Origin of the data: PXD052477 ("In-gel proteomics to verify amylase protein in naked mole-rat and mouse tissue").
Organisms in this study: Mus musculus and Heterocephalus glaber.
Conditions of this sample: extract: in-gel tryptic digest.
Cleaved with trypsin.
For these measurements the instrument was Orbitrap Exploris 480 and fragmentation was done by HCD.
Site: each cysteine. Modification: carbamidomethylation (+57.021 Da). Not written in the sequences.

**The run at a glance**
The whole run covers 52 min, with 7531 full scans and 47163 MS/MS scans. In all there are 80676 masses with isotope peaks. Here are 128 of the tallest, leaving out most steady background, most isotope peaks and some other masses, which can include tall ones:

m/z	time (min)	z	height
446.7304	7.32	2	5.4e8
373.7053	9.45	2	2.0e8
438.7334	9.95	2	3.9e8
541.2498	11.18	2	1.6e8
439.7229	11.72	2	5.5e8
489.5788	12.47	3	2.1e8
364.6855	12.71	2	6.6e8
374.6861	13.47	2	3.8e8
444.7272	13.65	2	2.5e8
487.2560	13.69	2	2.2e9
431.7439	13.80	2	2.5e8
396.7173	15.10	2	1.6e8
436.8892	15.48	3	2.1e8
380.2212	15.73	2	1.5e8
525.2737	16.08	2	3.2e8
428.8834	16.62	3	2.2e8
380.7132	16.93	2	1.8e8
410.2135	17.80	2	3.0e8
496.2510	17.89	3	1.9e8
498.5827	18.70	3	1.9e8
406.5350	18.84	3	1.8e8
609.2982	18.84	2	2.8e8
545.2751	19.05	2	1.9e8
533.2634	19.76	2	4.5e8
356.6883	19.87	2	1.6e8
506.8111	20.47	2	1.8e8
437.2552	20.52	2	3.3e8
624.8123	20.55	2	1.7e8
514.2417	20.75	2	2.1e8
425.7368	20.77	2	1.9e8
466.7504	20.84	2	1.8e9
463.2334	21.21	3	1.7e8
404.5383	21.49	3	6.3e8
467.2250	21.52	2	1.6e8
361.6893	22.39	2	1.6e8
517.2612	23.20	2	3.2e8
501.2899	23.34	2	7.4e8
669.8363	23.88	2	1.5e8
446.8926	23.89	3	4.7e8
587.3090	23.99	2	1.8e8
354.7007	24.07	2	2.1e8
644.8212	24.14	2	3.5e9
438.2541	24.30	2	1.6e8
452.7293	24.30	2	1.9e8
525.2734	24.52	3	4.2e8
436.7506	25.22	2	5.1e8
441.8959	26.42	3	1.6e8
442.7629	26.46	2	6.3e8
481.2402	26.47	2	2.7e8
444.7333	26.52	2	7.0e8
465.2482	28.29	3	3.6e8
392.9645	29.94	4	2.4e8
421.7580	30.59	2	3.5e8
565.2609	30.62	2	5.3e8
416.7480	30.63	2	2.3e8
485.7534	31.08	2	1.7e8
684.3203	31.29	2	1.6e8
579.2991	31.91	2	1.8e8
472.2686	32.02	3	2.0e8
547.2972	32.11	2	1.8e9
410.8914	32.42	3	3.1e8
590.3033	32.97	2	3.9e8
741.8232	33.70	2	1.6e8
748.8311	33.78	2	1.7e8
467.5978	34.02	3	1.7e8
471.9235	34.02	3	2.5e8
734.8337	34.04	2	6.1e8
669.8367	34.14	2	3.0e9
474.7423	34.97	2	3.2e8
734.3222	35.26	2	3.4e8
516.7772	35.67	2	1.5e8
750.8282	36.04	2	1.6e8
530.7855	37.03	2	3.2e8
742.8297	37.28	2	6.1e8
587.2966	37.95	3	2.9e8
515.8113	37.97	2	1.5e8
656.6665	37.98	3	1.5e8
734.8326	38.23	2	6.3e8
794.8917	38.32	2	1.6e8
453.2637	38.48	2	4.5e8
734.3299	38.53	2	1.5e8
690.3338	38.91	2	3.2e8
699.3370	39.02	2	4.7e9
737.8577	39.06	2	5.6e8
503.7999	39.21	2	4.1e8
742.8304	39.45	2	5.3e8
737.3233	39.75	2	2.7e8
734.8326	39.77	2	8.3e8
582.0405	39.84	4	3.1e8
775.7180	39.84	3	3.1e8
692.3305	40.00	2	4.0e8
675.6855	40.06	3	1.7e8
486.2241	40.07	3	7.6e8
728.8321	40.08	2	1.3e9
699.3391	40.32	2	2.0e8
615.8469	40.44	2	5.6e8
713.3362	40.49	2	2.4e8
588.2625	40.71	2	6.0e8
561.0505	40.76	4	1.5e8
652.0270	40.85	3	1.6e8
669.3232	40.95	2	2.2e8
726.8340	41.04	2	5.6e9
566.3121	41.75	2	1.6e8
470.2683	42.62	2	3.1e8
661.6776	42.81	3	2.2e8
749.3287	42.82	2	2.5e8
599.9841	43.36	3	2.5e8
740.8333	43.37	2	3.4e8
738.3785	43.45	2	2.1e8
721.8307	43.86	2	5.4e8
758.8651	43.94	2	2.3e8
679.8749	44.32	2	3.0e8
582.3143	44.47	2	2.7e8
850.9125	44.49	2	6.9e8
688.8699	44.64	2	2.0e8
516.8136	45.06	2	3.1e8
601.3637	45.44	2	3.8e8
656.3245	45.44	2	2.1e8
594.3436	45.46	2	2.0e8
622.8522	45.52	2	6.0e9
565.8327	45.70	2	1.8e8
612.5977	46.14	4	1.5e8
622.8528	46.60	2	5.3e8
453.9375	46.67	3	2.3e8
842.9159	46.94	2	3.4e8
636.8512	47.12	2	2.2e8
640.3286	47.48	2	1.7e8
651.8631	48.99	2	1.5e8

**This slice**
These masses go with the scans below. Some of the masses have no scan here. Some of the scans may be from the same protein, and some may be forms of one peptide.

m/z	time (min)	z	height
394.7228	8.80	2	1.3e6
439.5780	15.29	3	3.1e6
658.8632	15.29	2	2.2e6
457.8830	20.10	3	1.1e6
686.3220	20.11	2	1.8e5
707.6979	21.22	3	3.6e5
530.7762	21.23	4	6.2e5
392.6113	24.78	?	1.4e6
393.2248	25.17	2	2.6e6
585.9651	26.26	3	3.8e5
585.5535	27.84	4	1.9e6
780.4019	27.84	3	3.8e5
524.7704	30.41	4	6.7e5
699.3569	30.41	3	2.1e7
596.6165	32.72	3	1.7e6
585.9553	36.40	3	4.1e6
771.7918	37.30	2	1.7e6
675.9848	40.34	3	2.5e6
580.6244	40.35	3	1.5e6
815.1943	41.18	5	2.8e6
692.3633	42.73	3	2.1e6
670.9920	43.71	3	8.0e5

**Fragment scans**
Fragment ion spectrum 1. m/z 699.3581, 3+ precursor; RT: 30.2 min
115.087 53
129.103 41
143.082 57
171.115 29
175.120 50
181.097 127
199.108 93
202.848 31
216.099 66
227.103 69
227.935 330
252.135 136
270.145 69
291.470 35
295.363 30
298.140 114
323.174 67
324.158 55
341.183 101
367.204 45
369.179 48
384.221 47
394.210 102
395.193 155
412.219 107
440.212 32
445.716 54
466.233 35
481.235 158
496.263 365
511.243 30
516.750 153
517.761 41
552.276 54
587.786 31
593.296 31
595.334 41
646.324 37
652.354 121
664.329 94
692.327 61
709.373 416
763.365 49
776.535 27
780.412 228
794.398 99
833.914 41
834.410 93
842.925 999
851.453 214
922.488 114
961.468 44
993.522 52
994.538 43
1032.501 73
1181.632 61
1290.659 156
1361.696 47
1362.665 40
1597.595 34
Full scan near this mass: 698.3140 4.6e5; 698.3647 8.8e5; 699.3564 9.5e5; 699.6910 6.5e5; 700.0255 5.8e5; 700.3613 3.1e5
Fragment assignments: y1 (175.120), y4 (496.263), y5 (595.334), y6 (652.354), y7 (709.373), y8 (780.412), y9 (851.453), y10 (922.488), y11 (993.522), y14 (1290.659), y15 (1361.696), y17 2+ (794.398), y18 2+ (842.925), b2 (143.082), b4 (341.183), b5 (412.219), b11 (1032.501), b22 2+ (961.468), y18-H2O 2+ (833.914), b4-H2O (323.174), b5-H2O (394.210), a2 (115.087), internal PT-CO (171.115), internal PT-H2O (181.097), internal PT (199.108), internal PE (227.103), internal APT-H2O (252.135), internal APT (270.145), internal PEA (298.140), internal PPE (324.158), internal APEA (369.179), internal APPE (395.193), internal PEAAA (440.212), internal PTAPPE (593.296)
Putative IDs:
#1 AAPTAPPEAPEAAAAAGGVPSHR (prob. 99%)
From: Triokinase/FMN cyclase (Tkfc, A0AAX6QS14, Heterocephalus glaber)

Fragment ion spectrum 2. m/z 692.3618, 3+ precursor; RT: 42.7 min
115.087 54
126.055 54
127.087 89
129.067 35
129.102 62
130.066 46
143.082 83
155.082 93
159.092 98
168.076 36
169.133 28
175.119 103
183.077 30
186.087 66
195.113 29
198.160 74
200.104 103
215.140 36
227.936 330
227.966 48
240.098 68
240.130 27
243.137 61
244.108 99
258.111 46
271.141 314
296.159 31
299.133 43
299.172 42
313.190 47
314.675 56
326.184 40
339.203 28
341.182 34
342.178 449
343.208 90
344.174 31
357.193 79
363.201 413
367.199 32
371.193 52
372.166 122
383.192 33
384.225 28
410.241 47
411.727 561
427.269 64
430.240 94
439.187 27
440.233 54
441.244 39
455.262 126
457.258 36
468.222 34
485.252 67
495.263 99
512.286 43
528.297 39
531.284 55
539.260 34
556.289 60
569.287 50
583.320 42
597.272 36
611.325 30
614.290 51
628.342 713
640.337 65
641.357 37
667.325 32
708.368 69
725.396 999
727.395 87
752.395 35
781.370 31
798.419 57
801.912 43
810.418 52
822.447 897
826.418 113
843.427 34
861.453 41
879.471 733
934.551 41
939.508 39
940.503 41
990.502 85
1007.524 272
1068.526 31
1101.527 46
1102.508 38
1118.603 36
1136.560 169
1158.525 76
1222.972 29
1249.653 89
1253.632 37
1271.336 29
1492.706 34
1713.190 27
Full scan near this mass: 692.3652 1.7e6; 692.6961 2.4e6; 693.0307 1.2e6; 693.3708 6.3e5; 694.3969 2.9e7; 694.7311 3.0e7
Fragment assignments: y1 (175.119), y3 (343.208), y4 (430.240), y5 (531.284), y6 (628.342), y6 2+ (314.675), y7 (725.396), y7 2+ (363.201), y8 (822.447), y8 2+ (411.727), y9 (879.471), y9 2+ (440.233), y10 (1007.524), y11 (1136.560), y12 (1249.653), b2 (143.082), b3 (271.141), b4 (342.178), b5 (455.262), b6 (583.320), b7 (640.337), b8 (826.418), b9 (939.508), b12 (1253.632), y3-NH3 (326.184), y7-NH3 (708.368), y9-H2O (861.453), y10-NH3 (990.502), y10-H2O 2+ (495.263), y15-H2O 2+ (801.912), a2 (115.087), a5 (427.269), internal GP-CO (127.087), internal GP (155.082), internal QG (186.087), internal PP (195.113), internal AQ (200.104), internal EQ-H2O (240.098), internal GW (244.108), internal EQ (258.111), internal PPT (296.159), internal IQG (299.172), internal QAI (313.190), internal GWL (357.193), internal LEQ (371.193), internal QGW (372.166), internal PPTS (383.192), internal AQAI (384.225), internal QAIQ (441.244), internal IQGW (485.252), immonium W (159.092), b9 isotope (940.503)
Putative IDs:
#1 AAQAIQGWLEQGPPPTSPAR (prob. 99%)
From: Triokinase/FMN cyclase (Tkfc, A0AAX6QS14, Heterocephalus glaber)

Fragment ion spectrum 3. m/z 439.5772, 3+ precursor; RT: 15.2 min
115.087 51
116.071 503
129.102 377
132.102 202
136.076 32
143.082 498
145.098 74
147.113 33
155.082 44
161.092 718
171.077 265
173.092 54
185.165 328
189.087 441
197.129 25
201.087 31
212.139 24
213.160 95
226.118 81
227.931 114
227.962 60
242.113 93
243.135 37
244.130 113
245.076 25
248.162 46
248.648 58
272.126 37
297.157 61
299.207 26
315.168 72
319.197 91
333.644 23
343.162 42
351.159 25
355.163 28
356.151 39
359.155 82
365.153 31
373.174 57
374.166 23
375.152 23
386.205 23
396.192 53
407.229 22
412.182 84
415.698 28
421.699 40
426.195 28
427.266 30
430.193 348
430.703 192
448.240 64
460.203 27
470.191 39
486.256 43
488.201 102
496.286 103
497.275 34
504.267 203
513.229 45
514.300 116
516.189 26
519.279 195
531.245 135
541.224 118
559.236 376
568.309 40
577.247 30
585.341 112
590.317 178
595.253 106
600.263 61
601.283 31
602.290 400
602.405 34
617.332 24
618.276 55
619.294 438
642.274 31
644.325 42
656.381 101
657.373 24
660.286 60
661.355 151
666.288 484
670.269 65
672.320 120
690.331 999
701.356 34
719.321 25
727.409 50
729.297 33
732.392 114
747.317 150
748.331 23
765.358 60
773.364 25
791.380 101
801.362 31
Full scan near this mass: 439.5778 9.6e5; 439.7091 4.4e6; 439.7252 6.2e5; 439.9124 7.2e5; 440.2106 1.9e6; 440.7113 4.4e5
Fragment assignments: y1 (147.113), y2 (248.162), y3 (319.197), y4 (448.240), y5 (519.279), y6 (590.317), y7 (661.355), y8 (732.392), b3 (299.207), b4 (427.266), b5 (514.300), b6 (585.341), b7 (656.381), b8 (727.409), y1-H2O (129.102), y2-NH3 2+ (116.071), y7-NH3 (644.325), b5-H2O (496.286), b5-NH3 (497.275), b5-H2O 2+ (248.648), b6-NH3 (568.309)
Putative IDs:
#1 KAVQSAAAAAEATK (prob. 99%)
From: Triokinase/FMN cyclase (Tkfc, A0AAX6QS14, Heterocephalus glaber)
Another precursor seems to contribute: STADKDEL, charge 2, m/z 439.71; its peaks: y1 (132.102), b2 (189.087), b4 (375.152), y4 (504.267), b6 (618.276), y5 (619.294), y6 (690.331), b7 (747.317), y7 (791.380)

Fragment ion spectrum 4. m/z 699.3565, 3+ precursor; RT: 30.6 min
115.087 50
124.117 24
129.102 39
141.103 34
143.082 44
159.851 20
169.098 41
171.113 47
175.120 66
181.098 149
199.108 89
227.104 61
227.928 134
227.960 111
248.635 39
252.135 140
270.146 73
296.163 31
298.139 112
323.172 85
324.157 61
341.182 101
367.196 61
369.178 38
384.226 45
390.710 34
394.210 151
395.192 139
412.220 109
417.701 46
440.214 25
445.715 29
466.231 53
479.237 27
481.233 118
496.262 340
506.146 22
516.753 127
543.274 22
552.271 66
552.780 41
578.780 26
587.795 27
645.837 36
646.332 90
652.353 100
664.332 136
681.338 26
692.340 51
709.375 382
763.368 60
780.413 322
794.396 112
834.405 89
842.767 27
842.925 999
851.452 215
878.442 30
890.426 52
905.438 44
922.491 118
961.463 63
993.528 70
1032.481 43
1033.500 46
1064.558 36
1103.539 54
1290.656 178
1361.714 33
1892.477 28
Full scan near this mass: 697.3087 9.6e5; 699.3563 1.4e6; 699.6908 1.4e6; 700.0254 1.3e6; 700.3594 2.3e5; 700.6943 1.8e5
Same precursor as scan 1 and at about the same time. The peaks in common include that scan's y8, y9, y10, y11, y14, y15, y17 2+ and y18 2+.
Fragment assignments: y1 (175.120), y4 (496.262), y4 2+ (248.635), y6 (652.353), y7 (709.375), y8 (780.413), y8 2+ (390.710), y9 (851.452), y10 (922.491), y11 (993.528), y12 (1064.558), y14 (1290.656), y14 2+ (645.837), y15 (1361.714), y17 2+ (794.396), y18 2+ (842.925), y19 2+ (878.442), b2 (143.082), b4 (341.182), b5 (412.220), b12 (1103.539), b22 2+ (961.463), y4-NH3 (479.237), y7-NH3 (692.340), b4-H2O (323.172), b5-H2O (394.210), a2 (115.087), a5 (384.226), internal AP-CO (141.103), internal AP (169.098), internal PT-CO (171.113), internal PT-H2O (181.098), internal PT (199.108), internal PE (227.104), internal APT-H2O (252.135), internal APT (270.146), internal PEA (298.139), internal PPE (324.157), internal PTAP (367.196), internal APEA (369.178), internal APPE (395.192), internal PEAAA (440.214)
Putative IDs:
#1 AAPTAPPEAPEAAAAAGGVPSHR (prob. 99%)
From: Triokinase/FMN cyclase (Tkfc, A0AAX6QS14, Heterocephalus glaber)

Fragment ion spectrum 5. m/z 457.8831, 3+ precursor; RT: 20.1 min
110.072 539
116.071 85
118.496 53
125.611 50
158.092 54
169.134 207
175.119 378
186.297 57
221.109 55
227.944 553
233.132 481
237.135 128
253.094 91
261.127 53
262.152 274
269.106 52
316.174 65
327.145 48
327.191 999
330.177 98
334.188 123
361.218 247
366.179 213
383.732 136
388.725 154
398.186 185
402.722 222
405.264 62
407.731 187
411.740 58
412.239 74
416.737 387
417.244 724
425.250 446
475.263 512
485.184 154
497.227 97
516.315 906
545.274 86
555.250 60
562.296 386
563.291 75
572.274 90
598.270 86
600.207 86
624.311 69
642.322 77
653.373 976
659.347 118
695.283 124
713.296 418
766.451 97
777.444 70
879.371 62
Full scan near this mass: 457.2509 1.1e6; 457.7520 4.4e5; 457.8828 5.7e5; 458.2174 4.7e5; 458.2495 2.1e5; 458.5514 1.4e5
Fragment assignments: y1 (175.119), y2 (262.152), y3 (361.218), y4 (475.263), y5 (562.296), y6 (659.347), y6 2+ (330.177), b3 (366.179), b5 (598.270), b6 (713.296), y1-NH3 (158.092), y5-NH3 (545.274), y6-NH3 (642.322), b6-H2O (695.283), b8-H2O (879.371), internal DHMT (485.184), immonium H (110.072)
Putative IDs:
#1 LDHMTDPSNVSR (prob. 99%)
From: Triokinase/FMN cyclase (Tkfc, A0AAX6QS14, Heterocephalus glaber)

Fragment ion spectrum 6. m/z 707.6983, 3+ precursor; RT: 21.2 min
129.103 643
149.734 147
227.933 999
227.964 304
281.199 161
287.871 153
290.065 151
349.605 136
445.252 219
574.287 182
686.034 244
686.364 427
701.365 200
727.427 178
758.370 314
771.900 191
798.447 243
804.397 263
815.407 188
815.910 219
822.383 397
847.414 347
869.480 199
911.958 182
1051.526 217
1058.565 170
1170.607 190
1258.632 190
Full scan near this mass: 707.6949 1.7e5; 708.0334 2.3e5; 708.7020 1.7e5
Fragment assignments: y5 (445.252), y6 (574.287), y8 (822.383), y10 (1051.526), y18 2+ (847.414), b9 (798.447), b10 (869.480), b13 (1170.607), y11-CH4SO (1058.565), y13-CH4SO (1258.632), b3-H2O (281.199), p-CH4SO 3+ (686.034), p-H2O 3+ (701.365), p-CH4SO 3+ isotope (686.364)
Putative IDs:
#1 KAVQSAAAAAEATKTM(ox)EAAAGR via the M+1 peak (prob. 90%)
From: Triokinase/FMN cyclase (Tkfc, A0AAX6QS14, Heterocephalus glaber)

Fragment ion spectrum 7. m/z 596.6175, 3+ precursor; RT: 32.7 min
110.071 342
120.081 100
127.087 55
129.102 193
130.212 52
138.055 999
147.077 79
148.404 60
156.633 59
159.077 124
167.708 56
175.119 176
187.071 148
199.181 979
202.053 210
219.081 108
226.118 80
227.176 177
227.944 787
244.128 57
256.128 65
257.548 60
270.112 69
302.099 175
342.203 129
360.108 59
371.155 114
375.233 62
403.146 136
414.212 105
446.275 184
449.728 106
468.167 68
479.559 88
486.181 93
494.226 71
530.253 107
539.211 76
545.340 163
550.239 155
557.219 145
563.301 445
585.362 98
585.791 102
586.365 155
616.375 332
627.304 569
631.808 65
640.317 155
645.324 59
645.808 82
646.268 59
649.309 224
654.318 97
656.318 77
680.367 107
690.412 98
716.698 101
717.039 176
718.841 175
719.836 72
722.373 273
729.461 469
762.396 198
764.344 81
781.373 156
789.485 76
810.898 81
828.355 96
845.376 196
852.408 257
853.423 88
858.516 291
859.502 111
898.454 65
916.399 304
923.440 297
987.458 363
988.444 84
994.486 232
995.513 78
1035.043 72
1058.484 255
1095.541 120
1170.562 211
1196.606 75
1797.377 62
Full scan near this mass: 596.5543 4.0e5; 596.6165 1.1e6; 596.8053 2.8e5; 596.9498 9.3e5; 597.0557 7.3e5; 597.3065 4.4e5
Fragment assignments: y1 (175.119), y4 (530.253), y5 (627.304), y6 (845.376), y7 (916.399), y8 (987.458), y8 2+ (494.226), y9 (1058.484), b2 (227.176), b3 (342.203), y6-CH4SO (781.373), y6-NH3 (828.355), y7-CH4SO (852.408), y9-CH4SO (994.486), y10-CH4SO (1095.541), a2 (199.181), internal TAA-H2O (226.118), internal TAA (244.128), internal DAD (302.099), internal DADT (403.146), immonium H (110.071)
Putative IDs:
#1 LIDADTTAAAW(diox)PHM(ox)AR (prob. 90%)
From: Triokinase/FMN cyclase (Tkfc, A0AAX6QS14, Heterocephalus glaber)

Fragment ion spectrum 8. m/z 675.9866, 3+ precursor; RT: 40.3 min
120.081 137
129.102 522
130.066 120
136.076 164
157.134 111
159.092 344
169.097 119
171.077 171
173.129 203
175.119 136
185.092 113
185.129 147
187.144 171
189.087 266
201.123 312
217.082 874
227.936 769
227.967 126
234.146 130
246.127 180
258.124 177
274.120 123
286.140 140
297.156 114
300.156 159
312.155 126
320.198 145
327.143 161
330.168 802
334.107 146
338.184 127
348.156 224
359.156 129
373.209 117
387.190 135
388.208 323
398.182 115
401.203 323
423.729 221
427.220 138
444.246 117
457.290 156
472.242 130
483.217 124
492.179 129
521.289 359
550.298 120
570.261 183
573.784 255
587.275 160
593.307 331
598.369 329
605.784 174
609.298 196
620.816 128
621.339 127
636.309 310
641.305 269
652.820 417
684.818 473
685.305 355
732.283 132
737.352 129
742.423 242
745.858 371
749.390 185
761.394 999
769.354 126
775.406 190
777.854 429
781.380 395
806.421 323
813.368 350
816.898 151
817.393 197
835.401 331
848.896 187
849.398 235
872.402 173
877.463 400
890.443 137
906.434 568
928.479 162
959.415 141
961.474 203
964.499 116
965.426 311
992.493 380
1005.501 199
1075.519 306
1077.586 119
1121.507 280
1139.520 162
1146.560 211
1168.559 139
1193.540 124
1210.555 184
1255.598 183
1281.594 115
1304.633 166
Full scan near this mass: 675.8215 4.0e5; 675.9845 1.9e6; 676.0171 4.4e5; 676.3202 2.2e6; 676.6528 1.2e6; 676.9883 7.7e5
Fragment assignments: y4 (521.289), y5 (636.309), y6 (749.390), y7 (806.421), y8 (877.463), y9 (992.493), y10 (1139.520), y10 2+ (570.261), y11 (1210.555), y11 2+ (605.784), y12 (1281.594), y12 2+ (641.305), y13 2+ (684.818), y14 2+ (777.854), y15 2+ (813.368), y16 2+ (848.896), b2 (217.082), b3 (330.168), b4 (401.203), b5 (472.242), y1-H2O (129.102), y4-CH4SO (457.290), y7-CH4SO (742.423), y10-CH4SO (1075.519), y10-H2O (1121.507), y11-CH4SO (1146.560), y11-NH3 (1193.540), y11-CH4SO 2+ (573.784), y12-CH4SO 2+ (609.298), y13-CH4SO (1304.633), y13-CH4SO 2+ (652.820), y14-CH4SO 2+ (745.858), y14-NH3 2+ (769.354), y15-CH4SO 2+ (781.380), y16-CH4SO 2+ (816.898), b3-H2O (312.155), a2 (189.087), a4 (373.209), a5 (444.246), internal GLD (286.140), internal DLA (300.156), internal AM(ox)D (334.107), immonium W (159.092), y16-CH4SO 2+ isotope (817.393), y16 2+ isotope (849.398)
Putative IDs:
#1 TDLAAWSAAM(ox)DAGLDAM(ox)RK (prob. 99%)
From: Triokinase/FMN cyclase (Tkfc, A0AAX6QS14, Heterocephalus glaber)
Another precursor seems to contribute: SLPPAAAAAAATAAEPAPAYSR, charge 3, m/z 675.69; its peaks: y1 (175.119), b2 (201.123), y5 (593.307), y7 (761.394), y8 (890.443), y9 (961.474)

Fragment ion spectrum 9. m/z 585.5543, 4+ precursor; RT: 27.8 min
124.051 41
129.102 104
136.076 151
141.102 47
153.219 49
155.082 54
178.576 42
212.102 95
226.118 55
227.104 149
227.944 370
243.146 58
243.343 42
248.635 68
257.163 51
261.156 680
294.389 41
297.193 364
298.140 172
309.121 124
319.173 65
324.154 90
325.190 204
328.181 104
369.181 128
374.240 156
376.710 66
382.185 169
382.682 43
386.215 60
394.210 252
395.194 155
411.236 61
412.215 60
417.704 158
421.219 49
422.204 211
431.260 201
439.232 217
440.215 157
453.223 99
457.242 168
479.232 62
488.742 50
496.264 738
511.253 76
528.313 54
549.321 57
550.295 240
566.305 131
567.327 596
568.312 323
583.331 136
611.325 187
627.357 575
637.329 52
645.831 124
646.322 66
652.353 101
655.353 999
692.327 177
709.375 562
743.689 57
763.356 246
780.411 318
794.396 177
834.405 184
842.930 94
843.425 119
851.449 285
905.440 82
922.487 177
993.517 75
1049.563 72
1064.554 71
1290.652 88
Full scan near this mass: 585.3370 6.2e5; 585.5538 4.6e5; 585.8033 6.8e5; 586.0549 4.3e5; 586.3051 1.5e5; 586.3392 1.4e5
Relative to scan 1, this peptide measures about 243.14 Da heavier. Recurring here: that scan's y7, y8, y9, y10, y11, y14, y17 2+ and y18 2+. Moved by the same mass: that scan's b2 to 386.215 (b4 here), b5 to 655.353 (b7 here).
Fragment assignments: y4 (496.264), y4 2+ (248.635), y6 (652.353), y7 (709.375), y8 (780.411), y9 (851.449), y10 (922.487), y11 (993.517), y12 (1064.554), y14 (1290.652), y14 2+ (645.831), y17 2+ (794.396), y18 2+ (842.930), b4 (386.215), b7 (655.353), b7 2+ (328.181), b8 2+ (376.710), y3-NH3 (382.185), y4-NH3 (479.232), b6-H2O (566.305), b7-H2O 2+ (319.173), a7 (627.357), internal PEA (298.140), internal PPE (324.154), internal APPE (395.194), internal VPSH (421.219), internal PEAAA (440.215), internal PEAAAA (511.253), y18 2+ isotope (843.425)
Putative IDs:
#1 SRAAPTAPPEAPEAAAAAGGVPSHR (prob. 99%)
From: Triokinase/FMN cyclase (Tkfc, A0AAX6QS14, Heterocephalus glaber)

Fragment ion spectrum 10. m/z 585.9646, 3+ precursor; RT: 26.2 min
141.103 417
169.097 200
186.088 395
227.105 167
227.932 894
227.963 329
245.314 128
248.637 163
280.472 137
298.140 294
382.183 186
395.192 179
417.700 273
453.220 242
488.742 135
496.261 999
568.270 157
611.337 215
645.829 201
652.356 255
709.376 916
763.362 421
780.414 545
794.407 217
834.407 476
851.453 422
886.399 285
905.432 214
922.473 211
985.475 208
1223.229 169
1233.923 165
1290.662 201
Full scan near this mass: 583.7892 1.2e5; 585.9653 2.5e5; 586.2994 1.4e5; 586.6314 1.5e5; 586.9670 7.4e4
Relative to scan 4, the neutral mass is about 340.18 Da lighter. The peaks in common include that scan's y6, y7, y8, y9, y10, y14, y14 2+ and y17 2+. Shifted by that mass: that scan's b12 to 763.362 (b8 here).
Fragment assignments: y4 (496.261), y4 2+ (248.637), y6 (652.356), y7 (709.376), y8 (780.414), y9 (851.453), y10 (922.473), y14 (1290.662), y14 2+ (645.829), y17 2+ (794.407), b2 (169.097), b4 (395.192), b8 (763.362), b9 (834.407), b10 (905.432), y3-NH3 (382.183), y11-NH3 2+ (488.742), a2 (141.103), internal AGG (186.088), internal PE (227.105), internal PEA (298.140)
Putative IDs:
#1 APPEAPEAAAAAGGVPSHR (prob. 98%)
From: Triokinase/FMN cyclase (Tkfc, A0AAX6QS14, Heterocephalus glaber)

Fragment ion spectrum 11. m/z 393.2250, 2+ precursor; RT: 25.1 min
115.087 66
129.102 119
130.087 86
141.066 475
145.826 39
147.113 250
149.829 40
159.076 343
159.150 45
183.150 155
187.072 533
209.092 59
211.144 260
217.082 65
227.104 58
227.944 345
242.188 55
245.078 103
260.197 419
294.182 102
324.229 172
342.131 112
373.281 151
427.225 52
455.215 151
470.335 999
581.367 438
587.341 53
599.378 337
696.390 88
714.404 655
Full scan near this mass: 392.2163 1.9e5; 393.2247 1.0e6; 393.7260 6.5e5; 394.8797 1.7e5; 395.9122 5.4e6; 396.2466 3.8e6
Fragment assignments: y1 (147.113), y2 (260.197), y3 (373.281), y4 (470.335), y5 (599.378), y6 (714.404), b2 (187.072), y1-H2O (129.102), y1-NH3 (130.087), y2-H2O (242.188), y5-H2O (581.367), y6-H2O (696.390), a2 (159.076), internal PL-CO (183.150), internal EP-H2O (209.092), internal PL (211.144), internal DE-CO (217.082), internal EP (227.104), internal DE (245.078), internal PLL (324.229), internal DEP (342.131), internal DEPL (455.215)
Putative IDs:
#1 ADEPLLK (prob. 99%)
From: Triokinase/FMN cyclase (Tkfc, A0AAX6QS14, Heterocephalus glaber)

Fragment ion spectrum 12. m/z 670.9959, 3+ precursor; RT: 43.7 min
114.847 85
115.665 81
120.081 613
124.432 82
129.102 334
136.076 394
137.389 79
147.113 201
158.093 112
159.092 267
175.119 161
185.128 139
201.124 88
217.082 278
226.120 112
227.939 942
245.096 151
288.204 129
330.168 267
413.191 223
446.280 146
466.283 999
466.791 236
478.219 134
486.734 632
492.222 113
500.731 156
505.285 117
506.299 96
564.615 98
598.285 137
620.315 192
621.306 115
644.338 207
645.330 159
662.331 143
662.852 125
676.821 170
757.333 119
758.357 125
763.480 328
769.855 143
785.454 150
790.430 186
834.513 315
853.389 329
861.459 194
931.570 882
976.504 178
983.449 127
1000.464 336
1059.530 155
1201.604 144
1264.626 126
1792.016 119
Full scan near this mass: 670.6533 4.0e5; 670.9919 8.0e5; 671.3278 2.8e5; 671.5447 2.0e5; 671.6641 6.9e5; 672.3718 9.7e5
Fragment assignments: y1 (147.113), y4 (505.285), y5 (620.315), y7 (790.430), y8 (861.459), y9 (976.504), y13 2+ (676.821), y14 2+ (769.855), b2 (217.082), b3 (330.168), y1-H2O (129.102), y10-CH4SO (1059.530), y12-CH4SO (1201.604), immonium W (159.092)
Putative IDs:
#1 TDLAAWSAAM(ox)DAGLDAMRK via the M+1 peak (prob. 90%)
From: Triokinase/FMN cyclase (Tkfc, A0AAX6QS14, Heterocephalus glaber)

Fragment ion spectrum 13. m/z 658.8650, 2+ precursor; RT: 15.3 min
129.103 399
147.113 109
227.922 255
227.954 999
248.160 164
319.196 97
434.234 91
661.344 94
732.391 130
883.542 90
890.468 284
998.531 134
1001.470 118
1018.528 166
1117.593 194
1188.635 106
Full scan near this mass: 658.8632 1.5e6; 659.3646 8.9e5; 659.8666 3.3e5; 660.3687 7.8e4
The same neutral mass as scan 3, at another charge and at about the same time. Shared peaks include scan 3's y1, y2, y3, y7 and y8.
Fragment assignments: y1 (147.113), y2 (248.160), y3 (319.196), y7 (661.344), y8 (732.391), y10 (890.468), y11 (1018.528), y12 (1117.593), y13 (1188.635), b11 (998.531), y1-H2O (129.103), y11-NH3 (1001.470)
Putative IDs:
#1 KAVQSAAAAAEATK (prob. 99%)
From: Triokinase/FMN cyclase (Tkfc, A0AAX6QS14, Heterocephalus glaber)

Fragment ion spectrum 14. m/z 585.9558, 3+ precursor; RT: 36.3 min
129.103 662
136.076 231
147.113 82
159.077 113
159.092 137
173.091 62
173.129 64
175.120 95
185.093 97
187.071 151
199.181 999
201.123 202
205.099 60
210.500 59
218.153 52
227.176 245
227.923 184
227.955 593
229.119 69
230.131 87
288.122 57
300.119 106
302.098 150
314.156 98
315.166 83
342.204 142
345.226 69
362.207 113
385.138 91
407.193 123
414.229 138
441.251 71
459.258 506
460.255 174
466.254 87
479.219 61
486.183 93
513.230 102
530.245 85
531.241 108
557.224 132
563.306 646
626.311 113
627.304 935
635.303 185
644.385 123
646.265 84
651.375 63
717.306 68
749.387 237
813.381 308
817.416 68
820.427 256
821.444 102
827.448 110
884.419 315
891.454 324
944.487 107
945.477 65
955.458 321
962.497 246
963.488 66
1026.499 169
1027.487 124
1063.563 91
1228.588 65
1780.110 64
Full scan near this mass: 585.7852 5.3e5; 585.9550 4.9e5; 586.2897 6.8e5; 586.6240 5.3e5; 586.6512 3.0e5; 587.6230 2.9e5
Compared with scan 7, this peptide measures about 31.99 Da lighter. Shared peaks include scan 7's b2, b3, y1, y4 and y5. Shifted by that mass: that scan's y6 to 813.381, y7 to 884.419, y8 to 955.458, y9 to 1026.499.
Fragment assignments: y1 (175.120), y4 (530.245), y5 (627.304), y5 2+ (314.156), y6 (813.381), y6 2+ (407.193), y7 (884.419), y8 (955.458), y9 (1026.499), y11 (1228.588), b2 (227.176), b3 (342.204), y4-CH4SO (466.254), y4-NH3 (513.230), y5-CH4SO (563.306), y6-CH4SO (749.387), y7-CH4SO (820.427), y8-CH4SO (891.454), y9-CH4SO (962.497), a2 (199.181), internal ADT (288.122), internal DAD (302.098), internal TAAA (315.166), immonium W (159.092)
Putative IDs:
#1 LIDADTTAAAWPHM(ox)AR (prob. 99%)
From: Triokinase/FMN cyclase (Tkfc, A0AAX6QS14, Heterocephalus glaber)

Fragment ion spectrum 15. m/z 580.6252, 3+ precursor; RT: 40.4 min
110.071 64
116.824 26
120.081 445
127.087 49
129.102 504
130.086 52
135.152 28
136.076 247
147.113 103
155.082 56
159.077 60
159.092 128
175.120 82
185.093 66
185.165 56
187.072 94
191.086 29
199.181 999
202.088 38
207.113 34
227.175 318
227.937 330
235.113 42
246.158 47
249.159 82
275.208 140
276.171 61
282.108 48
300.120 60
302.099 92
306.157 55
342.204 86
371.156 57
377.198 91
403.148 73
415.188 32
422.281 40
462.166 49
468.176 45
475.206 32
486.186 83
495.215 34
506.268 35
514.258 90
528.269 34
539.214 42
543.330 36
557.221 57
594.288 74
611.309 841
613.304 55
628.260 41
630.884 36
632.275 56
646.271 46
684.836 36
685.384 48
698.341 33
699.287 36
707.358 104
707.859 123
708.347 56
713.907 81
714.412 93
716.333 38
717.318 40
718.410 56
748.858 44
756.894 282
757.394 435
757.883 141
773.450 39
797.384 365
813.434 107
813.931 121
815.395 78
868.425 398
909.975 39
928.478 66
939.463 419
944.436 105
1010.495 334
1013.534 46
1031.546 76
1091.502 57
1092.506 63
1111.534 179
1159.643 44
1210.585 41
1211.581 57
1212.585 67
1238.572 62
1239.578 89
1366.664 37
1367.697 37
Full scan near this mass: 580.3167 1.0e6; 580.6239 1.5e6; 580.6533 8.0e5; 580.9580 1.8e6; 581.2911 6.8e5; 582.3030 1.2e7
Relative to scan 14, the neutral mass is about 15.99 Da lighter. Shared peaks include scan 14's b2, b3 and y1. Shifted by that mass, divided by the ion's charge: scan 14's y4 to 514.258, y5 to 611.309, y5 2+ to 306.157, y6 to 797.384, y7 to 868.425.
Fragment assignments: y1 (175.120), y2 (246.158), y3 (377.198), y4 (514.258), y5 (611.309), y5 2+ (306.157), y6 (797.384), y7 (868.425), y8 (939.463), y9 (1010.495), y10 (1111.534), y11 (1212.585), b2 (227.175), b3 (342.204), b5 (528.269), y5-NH3 (594.288), a2 (199.181), internal DA-CO (159.077), internal DA (187.072), internal DAD (302.099), internal DADT (403.148), immonium H (110.071), immonium W (159.092)
Putative IDs:
#1 LIDADTTAAAWPHMAR (prob. 99%)
From: Triokinase/FMN cyclase (Tkfc, A0AAX6QS14, Heterocephalus glaber)
Another precursor seems to contribute: M(ox)AENLGFLGPLKNQASDQIKK, charge 4, m/z 580.31; its peaks: y1 (147.113), y2 (275.208), b4 (462.166), b6 (632.275), y6 (718.410), y9 (1031.546), y10 (1159.643)

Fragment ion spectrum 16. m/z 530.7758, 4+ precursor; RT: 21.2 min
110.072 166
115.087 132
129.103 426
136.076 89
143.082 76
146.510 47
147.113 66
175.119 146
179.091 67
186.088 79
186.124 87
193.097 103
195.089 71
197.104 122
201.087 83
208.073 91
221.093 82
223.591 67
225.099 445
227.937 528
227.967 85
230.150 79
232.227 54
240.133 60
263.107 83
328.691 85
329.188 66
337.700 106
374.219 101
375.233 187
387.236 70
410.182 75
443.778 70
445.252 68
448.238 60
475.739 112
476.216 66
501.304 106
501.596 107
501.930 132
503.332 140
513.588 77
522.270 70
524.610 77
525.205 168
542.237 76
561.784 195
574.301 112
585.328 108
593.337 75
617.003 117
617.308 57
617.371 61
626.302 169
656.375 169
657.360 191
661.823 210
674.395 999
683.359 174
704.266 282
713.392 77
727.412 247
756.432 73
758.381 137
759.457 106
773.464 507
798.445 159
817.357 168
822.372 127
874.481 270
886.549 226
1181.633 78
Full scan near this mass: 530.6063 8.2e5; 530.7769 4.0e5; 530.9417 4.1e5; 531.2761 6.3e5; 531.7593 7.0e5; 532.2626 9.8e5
Compared with scan 3, this peptide measures about 803.36 Da heavier. Recurring here: scan 3's b6, b7 and b8.
Fragment assignments: y1 (175.119), y4 (374.219), y5 (445.252), y6 (574.301), y8 (822.372), y9 2+ (475.739), y11 2+ (561.784), y12 2+ (626.302), y13 2+ (661.823), b6 (585.328), b7 (656.375), b7 2+ (328.691), b8 (727.412), b9 (798.445), y8-CH4SO (758.381), y12-H2O 2+ (617.308)
Putative IDs:
#1 KAVQSAAAAAEATKTM(ox)EAAAGR (prob. 99%)
From: Triokinase/FMN cyclase (Tkfc, A0AAX6QS14, Heterocephalus glaber)

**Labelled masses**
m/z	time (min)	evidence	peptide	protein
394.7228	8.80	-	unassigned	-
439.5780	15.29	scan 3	KAVQSAAAAAEATK	Tkfc
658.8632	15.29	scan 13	KAVQSAAAAAEATK	Tkfc
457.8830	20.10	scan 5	LDHMTDPSNVSR	Tkfc
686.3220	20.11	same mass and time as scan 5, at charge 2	LDHMTDPSNVSR	Tkfc
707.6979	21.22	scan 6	KAVQSAAAAAEATKTM(ox)EAAAGR via the M+1 peak	Tkfc
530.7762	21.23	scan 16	KAVQSAAAAAEATKTM(ox)EAAAGR	Tkfc
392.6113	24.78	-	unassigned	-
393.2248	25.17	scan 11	ADEPLLK	Tkfc
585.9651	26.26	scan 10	APPEAPEAAAAAGGVPSHR	Tkfc
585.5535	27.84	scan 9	SRAAPTAPPEAPEAAAAAGGVPSHR	Tkfc
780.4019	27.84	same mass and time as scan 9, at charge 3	SRAAPTAPPEAPEAAAAAGGVPSHR	Tkfc
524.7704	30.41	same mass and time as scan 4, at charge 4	AAPTAPPEAPEAAAAAGGVPSHR	Tkfc
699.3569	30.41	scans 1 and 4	AAPTAPPEAPEAAAAAGGVPSHR	Tkfc
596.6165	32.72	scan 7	LIDADTTAAAW(diox)PHM(ox)AR	Tkfc
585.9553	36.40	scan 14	LIDADTTAAAWPHM(ox)AR	Tkfc
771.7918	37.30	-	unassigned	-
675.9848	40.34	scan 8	TDLAAWSAAM(ox)DAGLDAM(ox)RK	Tkfc
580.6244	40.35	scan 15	LIDADTTAAAWPHMAR	Tkfc
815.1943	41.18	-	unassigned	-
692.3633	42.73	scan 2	AAQAIQGWLEQGPPPTSPAR	Tkfc
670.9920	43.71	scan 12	TDLAAWSAAM(ox)DAGLDAMRK via the M+1 peak	Tkfc

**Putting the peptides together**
- Scans 1, 2, 3, 4, 5, 6, 7, 8, 9, 10, 11, 12, 13, 14, 15 and 16: 10 peptides of Triokinase/FMN cyclase (Tkfc, A0AAX6QS14, Heterocephalus glaber). These scans cover residues 242-253, 319-341, 350-374, 412-431, 467-485 and 523-544 of its 579 residues.